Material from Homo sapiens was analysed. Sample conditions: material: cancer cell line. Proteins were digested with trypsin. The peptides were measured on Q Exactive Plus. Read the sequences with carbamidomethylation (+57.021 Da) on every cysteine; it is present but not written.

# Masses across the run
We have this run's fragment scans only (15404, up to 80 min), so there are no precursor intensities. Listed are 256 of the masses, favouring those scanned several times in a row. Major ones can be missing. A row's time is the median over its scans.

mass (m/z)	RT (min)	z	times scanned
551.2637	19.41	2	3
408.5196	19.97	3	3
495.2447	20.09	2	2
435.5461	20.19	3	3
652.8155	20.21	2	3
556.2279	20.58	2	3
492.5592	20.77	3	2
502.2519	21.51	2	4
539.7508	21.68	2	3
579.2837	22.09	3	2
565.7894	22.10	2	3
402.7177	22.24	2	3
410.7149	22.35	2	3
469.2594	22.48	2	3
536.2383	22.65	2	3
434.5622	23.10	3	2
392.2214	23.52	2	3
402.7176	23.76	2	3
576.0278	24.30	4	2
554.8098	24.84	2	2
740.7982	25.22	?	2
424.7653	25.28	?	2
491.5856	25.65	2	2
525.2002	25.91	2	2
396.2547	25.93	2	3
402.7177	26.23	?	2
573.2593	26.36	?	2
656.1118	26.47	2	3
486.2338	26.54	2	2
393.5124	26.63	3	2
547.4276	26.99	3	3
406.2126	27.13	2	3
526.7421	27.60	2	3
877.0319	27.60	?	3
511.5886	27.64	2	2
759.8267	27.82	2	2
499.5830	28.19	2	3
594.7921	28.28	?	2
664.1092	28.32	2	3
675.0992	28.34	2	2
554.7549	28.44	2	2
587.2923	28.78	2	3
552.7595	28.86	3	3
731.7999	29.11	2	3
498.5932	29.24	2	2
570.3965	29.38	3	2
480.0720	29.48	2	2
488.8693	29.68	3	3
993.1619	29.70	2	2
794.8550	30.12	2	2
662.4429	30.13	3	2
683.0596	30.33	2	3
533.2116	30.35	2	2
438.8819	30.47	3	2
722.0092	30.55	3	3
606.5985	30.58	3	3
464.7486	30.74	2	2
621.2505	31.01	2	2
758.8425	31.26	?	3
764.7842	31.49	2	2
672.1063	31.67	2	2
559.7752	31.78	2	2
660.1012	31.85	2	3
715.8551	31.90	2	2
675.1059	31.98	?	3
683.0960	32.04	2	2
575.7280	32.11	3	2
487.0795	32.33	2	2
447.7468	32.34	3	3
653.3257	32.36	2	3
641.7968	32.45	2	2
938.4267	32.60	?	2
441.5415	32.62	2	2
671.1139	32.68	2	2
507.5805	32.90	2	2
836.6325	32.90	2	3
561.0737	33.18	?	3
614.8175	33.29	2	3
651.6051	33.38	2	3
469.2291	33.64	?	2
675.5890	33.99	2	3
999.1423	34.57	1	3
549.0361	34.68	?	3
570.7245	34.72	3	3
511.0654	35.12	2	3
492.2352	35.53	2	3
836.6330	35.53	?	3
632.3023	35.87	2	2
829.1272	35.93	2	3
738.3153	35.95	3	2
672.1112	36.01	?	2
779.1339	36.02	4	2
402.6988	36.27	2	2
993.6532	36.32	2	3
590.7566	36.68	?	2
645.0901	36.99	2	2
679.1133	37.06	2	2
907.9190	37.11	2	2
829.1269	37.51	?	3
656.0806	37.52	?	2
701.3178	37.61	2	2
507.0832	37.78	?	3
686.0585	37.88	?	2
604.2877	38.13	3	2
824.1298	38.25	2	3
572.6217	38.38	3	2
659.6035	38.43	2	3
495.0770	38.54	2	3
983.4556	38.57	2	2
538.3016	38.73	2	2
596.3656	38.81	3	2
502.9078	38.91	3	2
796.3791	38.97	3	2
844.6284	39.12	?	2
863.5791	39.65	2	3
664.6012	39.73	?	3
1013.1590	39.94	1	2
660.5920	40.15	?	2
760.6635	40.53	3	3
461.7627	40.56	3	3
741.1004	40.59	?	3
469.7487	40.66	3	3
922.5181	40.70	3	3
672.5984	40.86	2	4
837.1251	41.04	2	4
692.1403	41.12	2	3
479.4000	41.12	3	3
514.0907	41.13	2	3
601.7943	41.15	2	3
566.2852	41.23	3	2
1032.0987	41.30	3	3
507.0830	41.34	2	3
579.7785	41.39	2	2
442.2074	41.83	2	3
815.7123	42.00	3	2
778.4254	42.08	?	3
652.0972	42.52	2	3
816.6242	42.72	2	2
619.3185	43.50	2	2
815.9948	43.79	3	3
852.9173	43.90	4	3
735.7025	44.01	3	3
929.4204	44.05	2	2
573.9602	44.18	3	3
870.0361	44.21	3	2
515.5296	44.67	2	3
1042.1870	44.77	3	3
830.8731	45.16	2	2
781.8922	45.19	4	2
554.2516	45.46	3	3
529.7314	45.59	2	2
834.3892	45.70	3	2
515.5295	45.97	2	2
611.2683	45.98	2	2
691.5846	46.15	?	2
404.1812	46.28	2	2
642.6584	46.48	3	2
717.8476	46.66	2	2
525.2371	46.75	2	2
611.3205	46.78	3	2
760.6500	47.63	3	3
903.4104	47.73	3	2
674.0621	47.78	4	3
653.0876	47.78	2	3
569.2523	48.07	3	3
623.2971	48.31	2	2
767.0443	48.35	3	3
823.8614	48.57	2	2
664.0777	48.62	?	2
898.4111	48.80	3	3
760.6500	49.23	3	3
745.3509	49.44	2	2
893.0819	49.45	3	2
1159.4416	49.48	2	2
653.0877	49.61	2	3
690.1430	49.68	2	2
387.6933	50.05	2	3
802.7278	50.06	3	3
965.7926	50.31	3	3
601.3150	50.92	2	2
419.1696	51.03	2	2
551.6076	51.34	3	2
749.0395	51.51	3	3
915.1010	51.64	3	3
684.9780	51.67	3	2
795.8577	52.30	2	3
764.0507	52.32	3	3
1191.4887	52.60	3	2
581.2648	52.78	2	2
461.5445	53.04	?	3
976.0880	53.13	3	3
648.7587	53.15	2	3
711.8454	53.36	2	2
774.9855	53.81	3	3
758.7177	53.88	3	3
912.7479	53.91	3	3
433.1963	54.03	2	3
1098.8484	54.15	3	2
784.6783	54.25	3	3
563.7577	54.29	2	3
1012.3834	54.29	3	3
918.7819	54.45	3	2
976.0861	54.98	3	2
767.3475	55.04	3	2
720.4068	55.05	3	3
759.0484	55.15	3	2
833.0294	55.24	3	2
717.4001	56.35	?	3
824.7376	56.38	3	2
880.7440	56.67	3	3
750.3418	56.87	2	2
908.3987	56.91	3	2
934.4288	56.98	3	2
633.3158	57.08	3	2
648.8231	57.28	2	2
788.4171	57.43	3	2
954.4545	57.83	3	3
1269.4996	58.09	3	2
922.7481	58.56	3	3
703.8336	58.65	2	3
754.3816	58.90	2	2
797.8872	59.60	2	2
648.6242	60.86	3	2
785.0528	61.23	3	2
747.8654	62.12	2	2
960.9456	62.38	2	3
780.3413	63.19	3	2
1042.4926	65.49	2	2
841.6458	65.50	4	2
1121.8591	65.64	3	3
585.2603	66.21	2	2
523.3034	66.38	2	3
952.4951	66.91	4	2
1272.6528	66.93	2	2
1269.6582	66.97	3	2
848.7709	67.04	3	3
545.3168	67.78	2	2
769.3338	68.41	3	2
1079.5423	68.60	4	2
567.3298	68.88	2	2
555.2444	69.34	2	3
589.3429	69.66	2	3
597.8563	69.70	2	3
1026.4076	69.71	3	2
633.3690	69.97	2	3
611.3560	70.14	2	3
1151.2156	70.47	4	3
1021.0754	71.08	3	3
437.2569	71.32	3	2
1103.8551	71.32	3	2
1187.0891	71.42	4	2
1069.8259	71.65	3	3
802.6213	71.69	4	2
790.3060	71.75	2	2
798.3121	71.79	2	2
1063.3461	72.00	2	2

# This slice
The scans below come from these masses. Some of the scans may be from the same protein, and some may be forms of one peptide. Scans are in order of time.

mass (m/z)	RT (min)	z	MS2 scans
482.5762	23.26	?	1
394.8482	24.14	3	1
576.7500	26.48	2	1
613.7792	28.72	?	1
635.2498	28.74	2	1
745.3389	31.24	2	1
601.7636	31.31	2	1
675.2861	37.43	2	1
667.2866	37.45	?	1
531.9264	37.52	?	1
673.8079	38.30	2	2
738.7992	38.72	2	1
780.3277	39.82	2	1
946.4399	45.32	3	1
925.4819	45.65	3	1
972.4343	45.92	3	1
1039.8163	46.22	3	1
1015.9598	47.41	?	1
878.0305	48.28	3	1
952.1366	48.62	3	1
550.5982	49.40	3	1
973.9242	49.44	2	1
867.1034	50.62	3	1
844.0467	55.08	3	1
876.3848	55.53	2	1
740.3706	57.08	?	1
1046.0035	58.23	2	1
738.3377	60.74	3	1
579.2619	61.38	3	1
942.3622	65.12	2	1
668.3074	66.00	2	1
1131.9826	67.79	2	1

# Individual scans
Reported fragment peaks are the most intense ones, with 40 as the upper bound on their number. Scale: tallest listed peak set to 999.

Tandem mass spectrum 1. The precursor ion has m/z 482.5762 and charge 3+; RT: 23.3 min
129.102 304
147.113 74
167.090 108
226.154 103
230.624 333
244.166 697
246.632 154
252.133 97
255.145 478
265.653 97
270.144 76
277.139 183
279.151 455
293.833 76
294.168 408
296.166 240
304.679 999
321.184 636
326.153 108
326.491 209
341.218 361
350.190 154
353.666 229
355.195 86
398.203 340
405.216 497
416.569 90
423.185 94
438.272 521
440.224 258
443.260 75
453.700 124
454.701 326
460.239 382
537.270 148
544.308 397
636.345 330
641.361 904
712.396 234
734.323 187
Proposed sequence: KQNS[+79.9663]PVAPTAQPK
Assignment confidence: 99%
Other contenders: n/a
Fragment ions:
* 129.10 = y1-H2O
* 147.11 = y1
* 226.15 = y2-H2O
* 244.17 = y2
* 252.13 = int APT-H2O
* 270.14 = int APT
* 321.18 = y6(2+)
* 355.20 = y3-NH3
* 398.20 = int PTAQ
* 440.22 = b4-H3PO4
* 443.26 = y4
* 544.31 = y5
* 636.35 = b6-H3PO4
* 641.36 = y6
* 712.40 = y7
* 734.32 = b6

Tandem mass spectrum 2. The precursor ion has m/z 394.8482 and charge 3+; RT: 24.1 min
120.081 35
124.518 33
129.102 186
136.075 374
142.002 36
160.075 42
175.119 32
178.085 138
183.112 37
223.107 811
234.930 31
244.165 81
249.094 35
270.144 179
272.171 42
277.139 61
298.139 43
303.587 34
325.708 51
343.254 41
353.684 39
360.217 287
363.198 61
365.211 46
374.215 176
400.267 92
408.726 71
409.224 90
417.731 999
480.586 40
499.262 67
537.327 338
Proposed sequence: SYDS[+79.9663]LHRPK
Assignment confidence: 95%
Other contenders: n/a
Fragment ions:
* 129.10 = y1-H2O
* 136.08 = imm(Y)
* 223.11 = a2
* 244.17 = y2
* 325.71 = y5(2+)
* 360.22 = y6-H3PO4(2+)
* 400.27 = y3
* 417.73 = y7-H3PO4(2+)
* 499.26 = y8-H3PO4(2+)
* 537.33 = y4

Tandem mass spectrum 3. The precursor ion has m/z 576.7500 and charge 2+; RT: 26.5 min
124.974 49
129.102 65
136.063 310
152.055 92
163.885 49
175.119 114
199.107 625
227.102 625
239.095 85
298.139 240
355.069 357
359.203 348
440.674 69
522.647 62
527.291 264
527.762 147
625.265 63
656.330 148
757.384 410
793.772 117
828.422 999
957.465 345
Proposed sequence: PEATEVS[+79.9663]PSR
Assignment confidence: 98%
Other contenders: n/a
Fragment ions:
* 175.12 = y1
* 199.11 = a2
* 227.10 = b2
* 298.14 = b3
* 359.20 = y3
* 527.29 = y5-H3PO4
* 527.76 = prec-H3PO4(2+)
* 625.27 = y5
* 656.33 = y6-H3PO4
* 757.38 = y7-H3PO4
* 828.42 = y8-H3PO4
* 957.47 = y9-H3PO4

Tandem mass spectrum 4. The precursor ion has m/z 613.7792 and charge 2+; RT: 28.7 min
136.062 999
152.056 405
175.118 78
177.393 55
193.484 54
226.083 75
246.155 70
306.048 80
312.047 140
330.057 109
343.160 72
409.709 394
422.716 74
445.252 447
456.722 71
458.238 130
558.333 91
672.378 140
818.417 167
Proposed sequence: TAS[+79.9663]TNNIAQAR
Assignment confidence: 55%
Other contenders: TAST[+79.9663]NNIAQAR - 25%; T[+79.9663]ASTNNIAQAR - 20%
Fragment ions (first sequence):
* 175.12 = y1
* 246.16 = y2
* 343.16 = b4-H3PO4
* 445.25 = y4
* 558.33 = y5
* 672.38 = y6

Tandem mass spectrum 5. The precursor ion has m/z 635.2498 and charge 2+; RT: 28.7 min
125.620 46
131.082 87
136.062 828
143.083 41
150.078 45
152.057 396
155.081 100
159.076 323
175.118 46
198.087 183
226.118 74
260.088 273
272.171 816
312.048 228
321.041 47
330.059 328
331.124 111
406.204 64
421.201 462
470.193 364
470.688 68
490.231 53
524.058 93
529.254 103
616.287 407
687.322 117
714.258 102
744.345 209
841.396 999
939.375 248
Proposed sequence: ASGDPGASGMS[+79.9663]PR
Assignment confidence: 98%
Other contenders: n/a
Fragment ions:
* 131.08 = a2
* 155.08 = int PG
* 159.08 = b2
* 175.12 = y1
* 198.09 = b3-H2O
* 226.12 = int PGA
* 260.09 = int SGD
* 272.17 = y2
* 331.12 = b4
* 421.20 = y9-H3PO4(2+)
* 470.19 = y9(2+)
* 529.25 = y5-H3PO4
* 616.29 = y6-H3PO4
* 687.32 = y7-H3PO4
* 714.26 = y6
* 744.35 = y8-H3PO4
* 841.40 = y9-H3PO4
* 939.38 = y9

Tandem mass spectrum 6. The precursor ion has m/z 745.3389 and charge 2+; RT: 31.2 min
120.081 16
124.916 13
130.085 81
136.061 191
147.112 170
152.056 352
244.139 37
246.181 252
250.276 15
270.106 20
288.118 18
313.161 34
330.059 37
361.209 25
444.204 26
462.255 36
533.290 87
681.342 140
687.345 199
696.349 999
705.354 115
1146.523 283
Proposed sequence: RSS[+79.9663]MGSTAVATDVK
Assignment confidence: 75%
Other contenders: RSSMGS[+79.9663]TAVATDVK - 10%; RS[+79.9663]SMGSTAVATDVK - 5%; RSSMGST[+79.9663]AVATDVK - 5%
Fragment ions (first sequence):
* 130.09 = y1-NH3
* 147.11 = y1
* 244.14 = b2
* 246.18 = y2
* 270.11 = int ATD-H2O
* 288.12 = int ATD
* 313.16 = b3-H3PO4
* 361.21 = y3
* 444.20 = b4-H3PO4
* 462.26 = y4
* 533.29 = y5
* 696.35 = prec-H3PO4(2+)
* 1146.52 = b12-H3PO4

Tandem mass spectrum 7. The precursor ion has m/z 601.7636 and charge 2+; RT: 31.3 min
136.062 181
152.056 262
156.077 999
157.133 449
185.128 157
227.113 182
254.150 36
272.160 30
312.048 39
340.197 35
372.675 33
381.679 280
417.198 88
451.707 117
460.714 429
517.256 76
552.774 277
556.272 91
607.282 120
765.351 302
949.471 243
Proposed sequence: ALSAS[+79.9663]HTDLAH
Assignment confidence: 98%
Other contenders: n/a
Fragment ions:
* 156.08 = y1
* 157.13 = a2
* 185.13 = b2
* 227.11 = y2
* 254.15 = b3-H2O
* 272.16 = b3
* 340.20 = y3
* 381.68 = y7-H3PO4(2+)
* 417.20 = y8-H3PO4(2+)
* 460.71 = y9-H3PO4(2+)
* 517.26 = y10-H3PO4(2+)
* 552.77 = prec-H3PO4(2+)
* 556.27 = y5
* 765.35 = b8-H3PO4
* 949.47 = b10-H3PO4

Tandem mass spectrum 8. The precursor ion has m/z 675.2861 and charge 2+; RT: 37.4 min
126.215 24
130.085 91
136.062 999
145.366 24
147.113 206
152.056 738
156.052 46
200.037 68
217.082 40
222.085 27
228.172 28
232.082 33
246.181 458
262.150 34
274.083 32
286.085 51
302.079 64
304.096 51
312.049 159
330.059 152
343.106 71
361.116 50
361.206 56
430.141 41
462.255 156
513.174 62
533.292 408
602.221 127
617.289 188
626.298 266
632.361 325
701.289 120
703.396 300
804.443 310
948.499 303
Proposed sequence: SS[+79.9663]M[+15.9949]GSTAVATDVK
Assignment confidence: 65%
Other contenders: S[+79.9663]SM[+15.9949]GSTAVATDVK - 30%
Fragment ions (first sequence):
* 130.09 = y1-NH3
* 147.11 = y1
* 217.08 = int TD
* 228.17 = y2-H2O
* 246.18 = y2
* 304.10 = b3-H3PO4
* 361.12 = b4-H3PO4
* 361.21 = y3
* 462.26 = y4
* 533.29 = y5
* 626.30 = prec-H3PO4(2+)
* 632.36 = y6
* 703.40 = y7
* 804.44 = y8
* 948.50 = y10

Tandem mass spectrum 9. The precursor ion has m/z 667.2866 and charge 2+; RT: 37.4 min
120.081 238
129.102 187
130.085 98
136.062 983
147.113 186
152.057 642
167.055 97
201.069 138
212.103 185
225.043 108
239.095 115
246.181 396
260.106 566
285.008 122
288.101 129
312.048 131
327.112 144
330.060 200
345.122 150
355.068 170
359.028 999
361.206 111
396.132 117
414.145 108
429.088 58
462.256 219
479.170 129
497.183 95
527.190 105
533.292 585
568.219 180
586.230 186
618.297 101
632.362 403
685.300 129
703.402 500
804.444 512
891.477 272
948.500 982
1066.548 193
Proposed sequence: SS[+79.9663]MGSTAVATDVK
Assignment confidence: 65%
Other contenders: S[+79.9663]SMGSTAVATDVK - 35%
Fragment ions (first sequence):
* 129.10 = y1-H2O
* 130.09 = y1-NH3
* 147.11 = y1
* 246.18 = y2
* 288.10 = b3-H3PO4
* 345.12 = b4-H3PO4
* 361.21 = y3
* 462.26 = y4
* 533.29 = y5
* 618.30 = prec-H3PO4(2+)
* 632.36 = y6
* 703.40 = y7
* 804.44 = y8
* 891.48 = y9
* 948.50 = y10

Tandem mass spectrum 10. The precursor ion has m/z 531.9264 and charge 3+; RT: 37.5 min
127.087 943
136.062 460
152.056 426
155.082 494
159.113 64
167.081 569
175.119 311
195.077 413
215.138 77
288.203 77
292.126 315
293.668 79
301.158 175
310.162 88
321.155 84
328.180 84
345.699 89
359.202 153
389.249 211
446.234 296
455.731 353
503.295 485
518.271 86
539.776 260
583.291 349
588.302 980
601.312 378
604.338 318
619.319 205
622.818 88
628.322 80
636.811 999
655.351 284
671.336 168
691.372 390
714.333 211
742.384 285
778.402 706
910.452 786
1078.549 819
Proposed sequence: S[+79.9663]PTHLTVSSTNTLR
Assignment confidence: 90%
Other contenders: SPT[+79.9663]HLTVSSTNTLR - 5%
Fragment ions (first sequence):
* 167.08 = b2-H3PO4
* 175.12 = y1
* 288.20 = y2
* 293.67 = y5-H2O(2+)
* 310.16 = b6-H3PO4(2+)
* 389.25 = y3
* 503.30 = y4
* 518.27 = b5-H3PO4
* 604.34 = y5
* 619.32 = b6-H3PO4
* 691.37 = y6
* 778.40 = y7

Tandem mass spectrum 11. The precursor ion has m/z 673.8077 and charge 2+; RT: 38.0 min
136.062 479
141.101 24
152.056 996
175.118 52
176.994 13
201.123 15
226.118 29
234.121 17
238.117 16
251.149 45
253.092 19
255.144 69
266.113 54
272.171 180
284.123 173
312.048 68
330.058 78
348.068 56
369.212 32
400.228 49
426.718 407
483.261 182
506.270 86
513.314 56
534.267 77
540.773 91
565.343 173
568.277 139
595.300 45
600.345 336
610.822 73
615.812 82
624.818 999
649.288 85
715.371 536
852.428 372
Proposed sequence: S[+79.9663]VDIHDSIQPR
Assignment confidence: 99%
Other contenders: n/a
Fragment ions:
* 175.12 = y1
* 201.12 = int SI
* 226.12 = int QP
* 251.15 = int IH
* 253.09 = int HD
* 255.14 = y2-NH3
* 272.17 = y2
* 284.12 = b3-H3PO4
* 400.23 = y3
* 426.72 = y7(2+)
* 483.26 = y8(2+)
* 513.31 = y4
* 534.27 = b5-H3PO4
* 540.77 = y9(2+)
* 600.35 = y5
* 624.82 = prec-H3PO4(2+)
* 649.29 = b6-H3PO4
* 715.37 = y6
* 852.43 = y7

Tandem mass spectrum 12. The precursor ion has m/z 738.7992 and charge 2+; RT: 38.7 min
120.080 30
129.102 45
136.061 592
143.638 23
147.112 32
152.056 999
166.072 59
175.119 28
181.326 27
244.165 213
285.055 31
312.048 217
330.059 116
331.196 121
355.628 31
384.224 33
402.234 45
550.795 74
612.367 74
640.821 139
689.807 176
Proposed sequence: [-17.0265]-QS[+79.9663]PGHQS[+79.9663]PLASPK
Assignment confidence: 99%
Other contenders: n/a
Fragment ions:
* 129.10 = y1-H2O
* 147.11 = y1
* 244.17 = y2
* 331.20 = y3
* 384.22 = y4-H2O
* 402.23 = y4
* 550.80 = y11-H3PO4(2+)
* 612.37 = y6
* 689.81 = prec-H3PO4(2+)

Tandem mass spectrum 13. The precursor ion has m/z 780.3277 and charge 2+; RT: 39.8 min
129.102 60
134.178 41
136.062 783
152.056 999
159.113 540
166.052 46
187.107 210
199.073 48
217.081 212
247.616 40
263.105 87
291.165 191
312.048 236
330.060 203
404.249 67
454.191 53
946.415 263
Proposed sequence: SVSEINS[+79.9663]DDELSGK
Assignment confidence: 85%
Other contenders: n/a
Fragment ions:
* 129.10 = y1-H2O
* 159.11 = a2
* 187.11 = b2
* 291.17 = y3
* 404.25 = y4
* 946.42 = y9-H3PO4

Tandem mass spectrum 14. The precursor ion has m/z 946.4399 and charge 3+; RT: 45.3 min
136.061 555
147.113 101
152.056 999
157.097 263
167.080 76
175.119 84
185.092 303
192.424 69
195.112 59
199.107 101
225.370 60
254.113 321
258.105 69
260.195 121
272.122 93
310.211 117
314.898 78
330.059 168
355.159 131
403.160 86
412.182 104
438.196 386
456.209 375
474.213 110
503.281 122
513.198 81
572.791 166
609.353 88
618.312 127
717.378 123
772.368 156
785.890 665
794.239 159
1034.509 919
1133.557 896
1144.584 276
Proposed sequence: PSSTTPTPLVSETGGNS[+79.9663]PSDKVDNELK
Assignment confidence: 60%
Other contenders: PSSTTPTPLVS[+79.9663]ETGGNSPSDKVDNELK - 20%; PSSTTPTPLVSET[+79.9663]GGNSPSDKVDNELK - 10%
Fragment ions (first sequence):
* 147.11 = y1
* 157.10 = a2
* 167.08 = b2-H2O
* 185.09 = b2
* 199.11 = int TP
* 254.11 = b3-H2O
* 260.20 = y2
* 272.12 = b3
* 310.21 = int PLV
* 355.16 = b4-H2O
* 456.21 = b5-H2O
* 474.21 = b5
* 503.28 = y4
* 572.79 = y10(2+)
* 618.31 = y5
* 717.38 = y6
* 1034.51 = y20-H3PO4(2+)
* 1133.56 = y22-H3PO4(2+)
* 1144.58 = y10

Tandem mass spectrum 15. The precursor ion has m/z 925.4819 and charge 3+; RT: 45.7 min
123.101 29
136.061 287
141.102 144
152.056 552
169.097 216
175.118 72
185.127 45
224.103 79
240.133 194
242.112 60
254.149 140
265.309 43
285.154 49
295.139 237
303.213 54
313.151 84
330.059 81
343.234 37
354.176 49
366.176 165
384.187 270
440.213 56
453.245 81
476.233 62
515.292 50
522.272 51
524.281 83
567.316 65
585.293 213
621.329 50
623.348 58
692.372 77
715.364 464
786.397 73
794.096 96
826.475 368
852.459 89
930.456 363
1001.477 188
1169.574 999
Proposed sequence: LASVPAGGAVAVSAAPGSAAPAAGSAPAAAEEK
Assignment confidence: 60%
Other contenders: n/a
Fragment ions:
* 185.13 = b2
* 224.10 = int PGS-H2O
* 240.13 = int AAP
* 242.11 = int PGS
* 254.15 = b3-H2O
* 285.15 = int GGAV
* 313.15 = int APGS
* 354.18 = int PAGGA
* 384.19 = int PGSAA
* 440.21 = int PAAAE
* 453.25 = int PAGGAV
* 476.23 = y4
* 585.29 = y13(2+)
* 715.36 = y7
* 786.40 = y8
* 930.46 = y10
* 1001.48 = y11
* 1169.57 = y13

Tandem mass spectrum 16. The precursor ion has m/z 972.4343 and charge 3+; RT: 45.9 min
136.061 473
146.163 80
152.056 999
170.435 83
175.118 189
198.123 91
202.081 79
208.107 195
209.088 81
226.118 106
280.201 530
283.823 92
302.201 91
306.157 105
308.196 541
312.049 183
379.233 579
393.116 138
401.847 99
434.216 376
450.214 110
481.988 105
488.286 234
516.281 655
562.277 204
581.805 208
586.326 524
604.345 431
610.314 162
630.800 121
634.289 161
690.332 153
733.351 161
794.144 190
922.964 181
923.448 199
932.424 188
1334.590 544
Proposed sequence: QPPPLAPQS[+79.9663]PQGGVM[+15.9949]GGSNSNQQQQMR
Assignment confidence: 85%
Other contenders: n/a
Fragment ions:
* 175.12 = y1
* 198.12 = a2
* 202.08 = int GGS
* 208.11 = b2-H2O
* 209.09 = b2-NH3
* 226.12 = b2
* 306.16 = y2
* 308.20 = int PPL
* 379.23 = int PPLA
* 393.12 = int PQS[+79.9663]
* 434.22 = y3
* 516.28 = b5-NH3
* 562.28 = y4
* 586.33 = b6-H2O
* 604.35 = b6
* 690.33 = y5
* 932.42 = y7
* 1334.59 = y12

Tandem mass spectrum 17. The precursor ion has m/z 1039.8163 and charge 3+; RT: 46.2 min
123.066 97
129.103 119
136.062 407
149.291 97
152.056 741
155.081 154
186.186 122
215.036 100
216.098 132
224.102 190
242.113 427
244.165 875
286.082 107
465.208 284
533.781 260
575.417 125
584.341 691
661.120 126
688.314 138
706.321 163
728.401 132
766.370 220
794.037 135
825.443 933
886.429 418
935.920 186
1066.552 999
Proposed sequence: TNLTSQSSTTNLPGSPGSPGS[+79.9663]PGSPGSPGSVPK
Assignment confidence: 25%
Other contenders: TNLTSQSSTTNLPGSPGS[+79.9663]PGSPGSPGSPGSVPK - 20%; TNLTSQSSTTNLPGS[+79.9663]PGSPGSPGSPGSPGSVPK - 10%
Fragment ions (first sequence):
* 129.10 = y1-H2O
* 155.08 = int PG
* 216.10 = b2
* 224.10 = int PGS-H2O
* 242.11 = int PGS
* 244.17 = y2
* 533.78 = y12(2+)
* 584.34 = y6
* 728.40 = y8
* 825.44 = y9
* 886.43 = y21-H3PO4(2+)
* 1066.55 = y12

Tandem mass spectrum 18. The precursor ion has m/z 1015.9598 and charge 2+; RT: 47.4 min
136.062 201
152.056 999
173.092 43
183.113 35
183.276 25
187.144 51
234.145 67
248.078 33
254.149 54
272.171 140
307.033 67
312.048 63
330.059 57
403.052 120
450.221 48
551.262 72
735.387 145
Proposed sequence: VTAEADSSS[+79.9663]PTGILATSESK
Assignment confidence: 35%
Other contenders: VTAEADSS[+79.9663]SPTGILATSESK - 10%; VTAEADS[+79.9663]SSPTGILATSESK - 5%
Fragment ions (first sequence):
* 183.11 = b2-H2O
* 234.15 = y2
* 254.15 = b3-H2O
* 450.22 = y4
* 551.26 = y5
* 735.39 = y7

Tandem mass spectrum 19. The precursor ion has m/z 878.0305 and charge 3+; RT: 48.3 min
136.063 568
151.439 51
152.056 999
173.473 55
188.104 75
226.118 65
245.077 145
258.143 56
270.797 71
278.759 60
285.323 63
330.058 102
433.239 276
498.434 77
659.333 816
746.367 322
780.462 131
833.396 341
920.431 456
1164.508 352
Proposed sequence: GLNTS[+79.9663]QESDDDILDESSSPEGTQK
Assignment confidence: 35%
Other contenders: GLNTSQES[+79.9663]DDDILDESSSPEGTQK - 30%; GLNT[+79.9663]SQESDDDILDESSSPEGTQK - 20%
Fragment ions (first sequence):
* 245.08 = int DE
* 258.14 = y2-NH3
* 433.24 = y4
* 659.33 = y6
* 746.37 = y7
* 833.40 = y8
* 920.43 = y9
* 1164.51 = y11

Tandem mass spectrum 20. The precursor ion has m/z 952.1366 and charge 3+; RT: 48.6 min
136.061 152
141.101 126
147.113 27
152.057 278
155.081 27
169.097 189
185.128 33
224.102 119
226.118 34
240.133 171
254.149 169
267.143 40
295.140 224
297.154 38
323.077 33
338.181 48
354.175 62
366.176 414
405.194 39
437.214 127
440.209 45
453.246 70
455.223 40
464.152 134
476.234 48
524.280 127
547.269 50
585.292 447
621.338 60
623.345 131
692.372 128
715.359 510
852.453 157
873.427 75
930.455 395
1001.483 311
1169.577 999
Proposed sequence: LASVPAGGAVAVSAAPGS[+79.9663]AAPAAGSAPAAAEEK
Assignment confidence: 45%
Other contenders: LAS[+79.9663]VPAGGAVAVSAAPGSAAPAAGSAPAAAEEK - 30%; LASVPAGGAVAVS[+79.9663]AAPGSAAPAAGSAPAAAEEK - 15%
Fragment ions (first sequence):
* 141.10 = int PA-CO
* 147.11 = y1
* 155.08 = int PG
* 169.10 = int PA
* 185.13 = b2
* 226.12 = int PAG
* 240.13 = int AAP
* 254.15 = b3-H2O
* 297.15 = int AAPG
* 354.18 = int PAGGA
* 405.19 = y3
* 437.21 = y9(2+)
* 440.21 = int PAAAE
* 453.25 = int PAGGAV
* 455.22 = int PAAGSA
* 464.15 = int PGS[+79.9663]AA
* 476.23 = y4
* 547.27 = y5
* 585.29 = y13(2+)
* 715.36 = y7
* 873.43 = y9
* 930.46 = y10
* 1001.48 = y11
* 1169.58 = y13

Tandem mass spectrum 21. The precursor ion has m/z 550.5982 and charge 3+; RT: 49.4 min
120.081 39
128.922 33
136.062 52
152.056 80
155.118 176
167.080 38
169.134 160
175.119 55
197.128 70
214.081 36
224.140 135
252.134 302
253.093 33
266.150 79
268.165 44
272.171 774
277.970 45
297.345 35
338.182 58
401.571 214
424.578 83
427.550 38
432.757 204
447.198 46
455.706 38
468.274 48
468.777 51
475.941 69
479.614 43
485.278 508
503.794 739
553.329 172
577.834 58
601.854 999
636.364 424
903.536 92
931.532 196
Proposed sequence: S[+79.9663]LS[+79.9663]PVAAPPLREPR
Assignment confidence: 99%
Other contenders: n/a
Fragment ions:
* 169.13 = int PV-CO
* 175.12 = y1
* 197.13 = int PV
* 253.09 = a2
* 266.15 = int APP
* 268.17 = int PVA
* 272.17 = y2
* 401.57 = y11(3+)
* 432.76 = y7(2+)
* 468.27 = y8(2+)
* 468.78 = y8(2+) iso1
* 503.79 = y9(2+)
* 553.33 = y10(2+)
* 601.85 = y11(2+)
* 636.36 = y12-H3PO4(2+)

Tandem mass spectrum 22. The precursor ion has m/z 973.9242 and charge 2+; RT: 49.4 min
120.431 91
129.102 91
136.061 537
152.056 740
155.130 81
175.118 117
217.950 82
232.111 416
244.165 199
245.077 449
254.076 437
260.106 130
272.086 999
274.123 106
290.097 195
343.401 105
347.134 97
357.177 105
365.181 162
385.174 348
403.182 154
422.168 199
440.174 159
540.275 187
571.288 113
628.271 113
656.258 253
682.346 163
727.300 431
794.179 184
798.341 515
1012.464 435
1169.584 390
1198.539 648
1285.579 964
Proposed sequence: DSSLCVSGETLAAGTSS[+79.9663]PK
Assignment confidence: 70%
Other contenders: DSSLCVSGETLAAGTS[+79.9663]SPK - 20%; DSSLCVSGETLAAGT[+79.9663]SSPK - 10%
Fragment ions (first sequence):
* 129.10 = y1-H2O
* 232.11 = int CV-CO
* 244.17 = y2
* 260.11 = int CV
* 272.09 = b3-H2O
* 274.12 = int LC
* 290.10 = b3
* 385.17 = b4-H2O
* 403.18 = b4
* 656.26 = y6
* 727.30 = y7
* 798.34 = y8
* 1012.46 = y10
* 1198.54 = y12
* 1285.58 = y13

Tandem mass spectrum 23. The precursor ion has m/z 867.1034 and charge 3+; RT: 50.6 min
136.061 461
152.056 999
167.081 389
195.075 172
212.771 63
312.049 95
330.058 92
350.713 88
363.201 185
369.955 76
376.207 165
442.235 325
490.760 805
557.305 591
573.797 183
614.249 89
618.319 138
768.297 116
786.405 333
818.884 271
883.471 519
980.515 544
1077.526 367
Proposed sequence: ELPPPPPAPPPPPAPS[+79.9663]PPPAPATSSR
Assignment confidence: 60%
Other contenders: n/a
Fragment ions:
* 363.20 = int PPPA
* 442.24 = y9(2+)
* 490.76 = y10(2+)
* 557.31 = int PPPPPA
* 573.80 = y12-H3PO4(2+)
* 618.32 = y6
* 786.41 = y8
* 883.47 = y9
* 980.52 = y10

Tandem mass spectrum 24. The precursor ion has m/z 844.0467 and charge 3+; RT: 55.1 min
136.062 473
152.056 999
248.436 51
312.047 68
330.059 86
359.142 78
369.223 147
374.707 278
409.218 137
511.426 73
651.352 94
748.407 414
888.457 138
Proposed sequence: TPPDTTFPEPTCLSAS[+79.9663]PPNAPPR
Assignment confidence: 55%
Other contenders: n/a
Fragment ions:
* 369.22 = y3
* 374.71 = y7(2+)
* 409.22 = y8-H3PO4(2+)
* 651.35 = y6
* 748.41 = y7
* 888.46 = y9-H3PO4

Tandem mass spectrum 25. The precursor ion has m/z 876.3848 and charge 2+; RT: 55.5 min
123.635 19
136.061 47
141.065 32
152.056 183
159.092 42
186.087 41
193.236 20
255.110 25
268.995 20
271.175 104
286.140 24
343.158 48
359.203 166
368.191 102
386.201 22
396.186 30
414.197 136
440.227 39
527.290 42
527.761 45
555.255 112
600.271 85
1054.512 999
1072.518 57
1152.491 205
Proposed sequence: AGGLDWPEATEVS[+79.9663]PSR
Assignment confidence: 90%
Other contenders: n/a
Fragment ions:
* 159.09 = imm(W)
* 186.09 = b3
* 286.14 = int GLD
* 343.16 = int GGLD
* 359.20 = y3
* 386.20 = a5
* 396.19 = b5-H2O
* 414.20 = b5
* 527.29 = y5-H3PO4
* 527.76 = y10-H3PO4(2+)
* 600.27 = b6
* 1054.51 = y10-H3PO4
* 1152.49 = y10

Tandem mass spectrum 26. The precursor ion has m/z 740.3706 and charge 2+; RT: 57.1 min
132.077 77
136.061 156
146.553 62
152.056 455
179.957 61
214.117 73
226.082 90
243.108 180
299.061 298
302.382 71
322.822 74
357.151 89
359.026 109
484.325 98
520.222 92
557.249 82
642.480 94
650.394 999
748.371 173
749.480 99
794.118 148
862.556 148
Proposed sequence: NQNYLVPS[+79.9663]PVLR
Assignment confidence: 99%
Other contenders: n/a
Fragment ions:
* 226.08 = b2-NH3
* 243.11 = b2
* 357.15 = b3
* 484.33 = y4
* 520.22 = b4
* 650.39 = y6-H3PO4
* 748.37 = y6
* 862.56 = y8-H3PO4

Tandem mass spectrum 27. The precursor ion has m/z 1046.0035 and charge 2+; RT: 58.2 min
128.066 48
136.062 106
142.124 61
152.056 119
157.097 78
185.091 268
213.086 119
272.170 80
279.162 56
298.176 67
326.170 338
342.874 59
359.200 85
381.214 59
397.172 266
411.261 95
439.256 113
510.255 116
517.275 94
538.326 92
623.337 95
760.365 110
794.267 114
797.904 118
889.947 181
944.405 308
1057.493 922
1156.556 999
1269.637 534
Proposed sequence: LTPSPDIIVLS[+79.9663]DNEASSPR
Assignment confidence: 95%
Other contenders: n/a
Fragment ions:
* 157.10 = int PS-CO
* 185.09 = int PS
* 213.09 = int PD
* 272.17 = y2
* 326.17 = int PDI
* 359.20 = y3
* 381.21 = b4-H2O
* 397.17 = int PSPD
* 439.26 = int PDII
* 510.26 = int PSPDI
* 517.28 = y5
* 538.33 = int PDIIV
* 623.34 = int PSPDII
* 760.37 = y7
* 797.90 = y15-H3PO4(2+)
* 889.95 = y17-H3PO4(2+)
* 944.41 = y9-H3PO4
* 1057.49 = y10-H3PO4
* 1156.56 = y11-H3PO4
* 1269.64 = y12-H3PO4

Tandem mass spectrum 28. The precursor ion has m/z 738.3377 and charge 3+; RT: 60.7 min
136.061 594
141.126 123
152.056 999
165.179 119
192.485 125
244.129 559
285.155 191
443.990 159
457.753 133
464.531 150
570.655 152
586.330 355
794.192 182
Proposed sequence: GLNVIGASDQS[+79.9663]PLQS[+79.9663]PSNLR
Assignment confidence: 50%
Other contenders: GLNVIGAS[+79.9663]DQSPLQS[+79.9663]PSNLR - 10%
Fragment ions (first sequence):
* 285.16 = b3
* 586.33 = y5

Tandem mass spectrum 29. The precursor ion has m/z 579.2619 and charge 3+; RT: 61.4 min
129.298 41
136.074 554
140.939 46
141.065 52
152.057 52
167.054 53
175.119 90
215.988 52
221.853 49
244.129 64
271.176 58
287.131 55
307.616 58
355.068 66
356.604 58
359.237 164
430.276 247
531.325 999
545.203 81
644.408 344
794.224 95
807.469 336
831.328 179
Proposed sequence: AS[+79.9663]GEM[+15.9949]ASAQYITAALR
Assignment confidence: 85%
Other contenders: ASGEM[+15.9949]AS[+79.9663]AQYITAALR - 15%
Fragment ions (first sequence):
* 136.07 = imm(Y)
* 141.07 = b2-H3PO4
* 175.12 = y1
* 244.13 = int TAA
* 271.18 = y2-NH3
* 359.24 = y3
* 430.28 = y4
* 531.33 = y5
* 545.20 = b6-H3PO4
* 644.41 = y6
* 807.47 = y7
* 831.33 = b9-H3PO4

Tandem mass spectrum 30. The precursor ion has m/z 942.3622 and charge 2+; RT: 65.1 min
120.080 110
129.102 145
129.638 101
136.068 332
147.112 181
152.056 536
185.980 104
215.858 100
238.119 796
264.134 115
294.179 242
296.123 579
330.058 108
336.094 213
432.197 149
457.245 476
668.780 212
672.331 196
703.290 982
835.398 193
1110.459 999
Proposed sequence: no reliable match

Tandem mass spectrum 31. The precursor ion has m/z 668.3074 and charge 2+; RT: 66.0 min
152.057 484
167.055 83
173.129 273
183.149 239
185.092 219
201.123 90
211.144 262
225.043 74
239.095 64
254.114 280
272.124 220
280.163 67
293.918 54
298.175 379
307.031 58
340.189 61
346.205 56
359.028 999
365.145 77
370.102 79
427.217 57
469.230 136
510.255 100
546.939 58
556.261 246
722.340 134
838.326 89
Proposed sequence: SLPLSPELESS[+79.9663]P
Assignment confidence: 80%
Other contenders: SLPLSPELES[+79.9663]SP - 10%
Fragment ions (first sequence):
* 173.13 = a2
* 185.09 = y2-H3PO4
* 201.12 = b2
* 272.12 = y3-H3PO4
* 280.16 = b3-H2O
* 298.18 = b3
* 340.19 = int PEL
* 370.10 = y3
* 427.22 = int LSPE
* 469.23 = int PELE
* 556.26 = int PELES
* 838.33 = y7

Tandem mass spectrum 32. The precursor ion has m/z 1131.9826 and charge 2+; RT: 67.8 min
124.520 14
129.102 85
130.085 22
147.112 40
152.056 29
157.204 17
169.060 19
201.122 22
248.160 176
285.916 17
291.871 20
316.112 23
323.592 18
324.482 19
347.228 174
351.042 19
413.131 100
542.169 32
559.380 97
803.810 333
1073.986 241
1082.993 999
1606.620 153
Proposed sequence: not identified

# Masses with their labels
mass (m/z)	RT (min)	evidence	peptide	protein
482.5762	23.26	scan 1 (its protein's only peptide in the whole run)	KQNS[+79.9663]PVAPTAQPK	CC2D1A (rests on one peptide)
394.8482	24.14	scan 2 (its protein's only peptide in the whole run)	SYDS[+79.9663]LHRPK	ENAH (rests on one peptide)
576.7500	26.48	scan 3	PEATEVS[+79.9663]PSR	PKP3
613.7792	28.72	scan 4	TAS[+79.9663]TNNIAQAR (site uncertain)	GNG12
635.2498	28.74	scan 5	ASGDPGASGMS[+79.9663]PR	RBM15B
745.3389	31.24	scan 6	RSS[+79.9663]MGSTAVATDVK (site uncertain)	BAIAP2L2
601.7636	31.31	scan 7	ALSAS[+79.9663]HTDLAH	KLC1 (or a close relative)
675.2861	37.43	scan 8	SS[+79.9663]M[+15.9949]GSTAVATDVK (site uncertain)	BAIAP2L2
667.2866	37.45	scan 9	SS[+79.9663]MGSTAVATDVK (site uncertain)	BAIAP2L2
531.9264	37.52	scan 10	S[+79.9663]PTHLTVSSTNTLR (site uncertain)	JMJD1C
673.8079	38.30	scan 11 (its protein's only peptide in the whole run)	S[+79.9663]VDIHDSIQPR	ARFGEF1 (rests on one peptide)
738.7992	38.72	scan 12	[-17.0265]-QS[+79.9663]PGHQS[+79.9663]PLASPK	ZNF687
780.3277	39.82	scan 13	SVSEINS[+79.9663]DDELSGK	TMF1
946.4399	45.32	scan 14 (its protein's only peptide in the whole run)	PSSTTPTPLVSETGGNS[+79.9663]PSDKVDNELK (site uncertain)	QSER1 (rests on one peptide)
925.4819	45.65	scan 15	LASVPAGGAVAVSAAPGSAAPAAGSAPAAAEEK (uncertain)	RPLP2, if the peptide is right
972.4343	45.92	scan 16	QPPPLAPQS[+79.9663]PQGGVM[+15.9949]GGSNSNQQQQMR	YAP1
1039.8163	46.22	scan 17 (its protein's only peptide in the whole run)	TNLTSQSSTTNLPGSPGSPGS[+79.9663]PGSPGSPGSVPK (only a guess)	PPP4R3A, if the peptide is right (rests on one peptide)
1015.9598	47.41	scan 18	VTAEADSSS[+79.9663]PTGILATSESK (only a guess)	SHTN1, if the peptide is right
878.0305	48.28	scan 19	GLNTS[+79.9663]QESDDDILDESSSPEGTQK (site uncertain)	ARHGEF16
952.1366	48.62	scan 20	LASVPAGGAVAVSAAPGS[+79.9663]AAPAAGSAPAAAEEK (site uncertain)	RPLP2
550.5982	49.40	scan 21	S[+79.9663]LS[+79.9663]PVAAPPLREPR	RBM15B
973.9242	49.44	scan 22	DSSLCVSGETLAAGTSS[+79.9663]PK (site uncertain)	TMF1
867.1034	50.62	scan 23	ELPPPPPAPPPPPAPS[+79.9663]PPPAPATSSR (uncertain)	KMT2B, if the peptide is right
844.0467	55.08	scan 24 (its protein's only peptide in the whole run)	TPPDTTFPEPTCLSAS[+79.9663]PPNAPPR (uncertain)	ARHGAP10, if the peptide is right (rests on one peptide)
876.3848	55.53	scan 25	AGGLDWPEATEVS[+79.9663]PSR	PKP3
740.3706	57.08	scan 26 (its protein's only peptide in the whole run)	NQNYLVPS[+79.9663]PVLR	ZNF639 (rests on one peptide)
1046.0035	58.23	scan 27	LTPSPDIIVLS[+79.9663]DNEASSPR	GATAD2B
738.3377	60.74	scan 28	GLNVIGASDQS[+79.9663]PLQS[+79.9663]PSNLR (only a guess)	PLEKHA5, if the peptide is right
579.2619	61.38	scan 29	AS[+79.9663]GEM[+15.9949]ASAQYITAALR (site uncertain)	USP14
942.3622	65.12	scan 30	unknown	-
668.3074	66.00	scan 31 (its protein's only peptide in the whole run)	SLPLSPELESS[+79.9663]P (site uncertain)	CDC42BPG (rests on one peptide)
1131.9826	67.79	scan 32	unknown	-

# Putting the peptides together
- Scans 3 and 25: 2 peptides of Plakophilin-3 (PKP3, Q9Y446). These scans cover residues 226-241 of its 797 residues.
- Scans 5 and 21: 2 peptides of Putative RNA-binding protein 15B (RBM15B, Q8NDT2). These scans cover residues 99-111 and 265-278 of its 890 residues.
- Scans 6, 8 and 9: 2 peptides of BAR/IMD domain-containing adapter protein 2-like 2 (BAIAP2L2, Q6UXY1). These scans cover residues 476-489 of its 529 residues.
- Scans 13 and 22: 2 peptides of TATA element modulatory factor (TMF1, P82094). These scans cover residues 154-172 and 338-351 of its 1093 residues.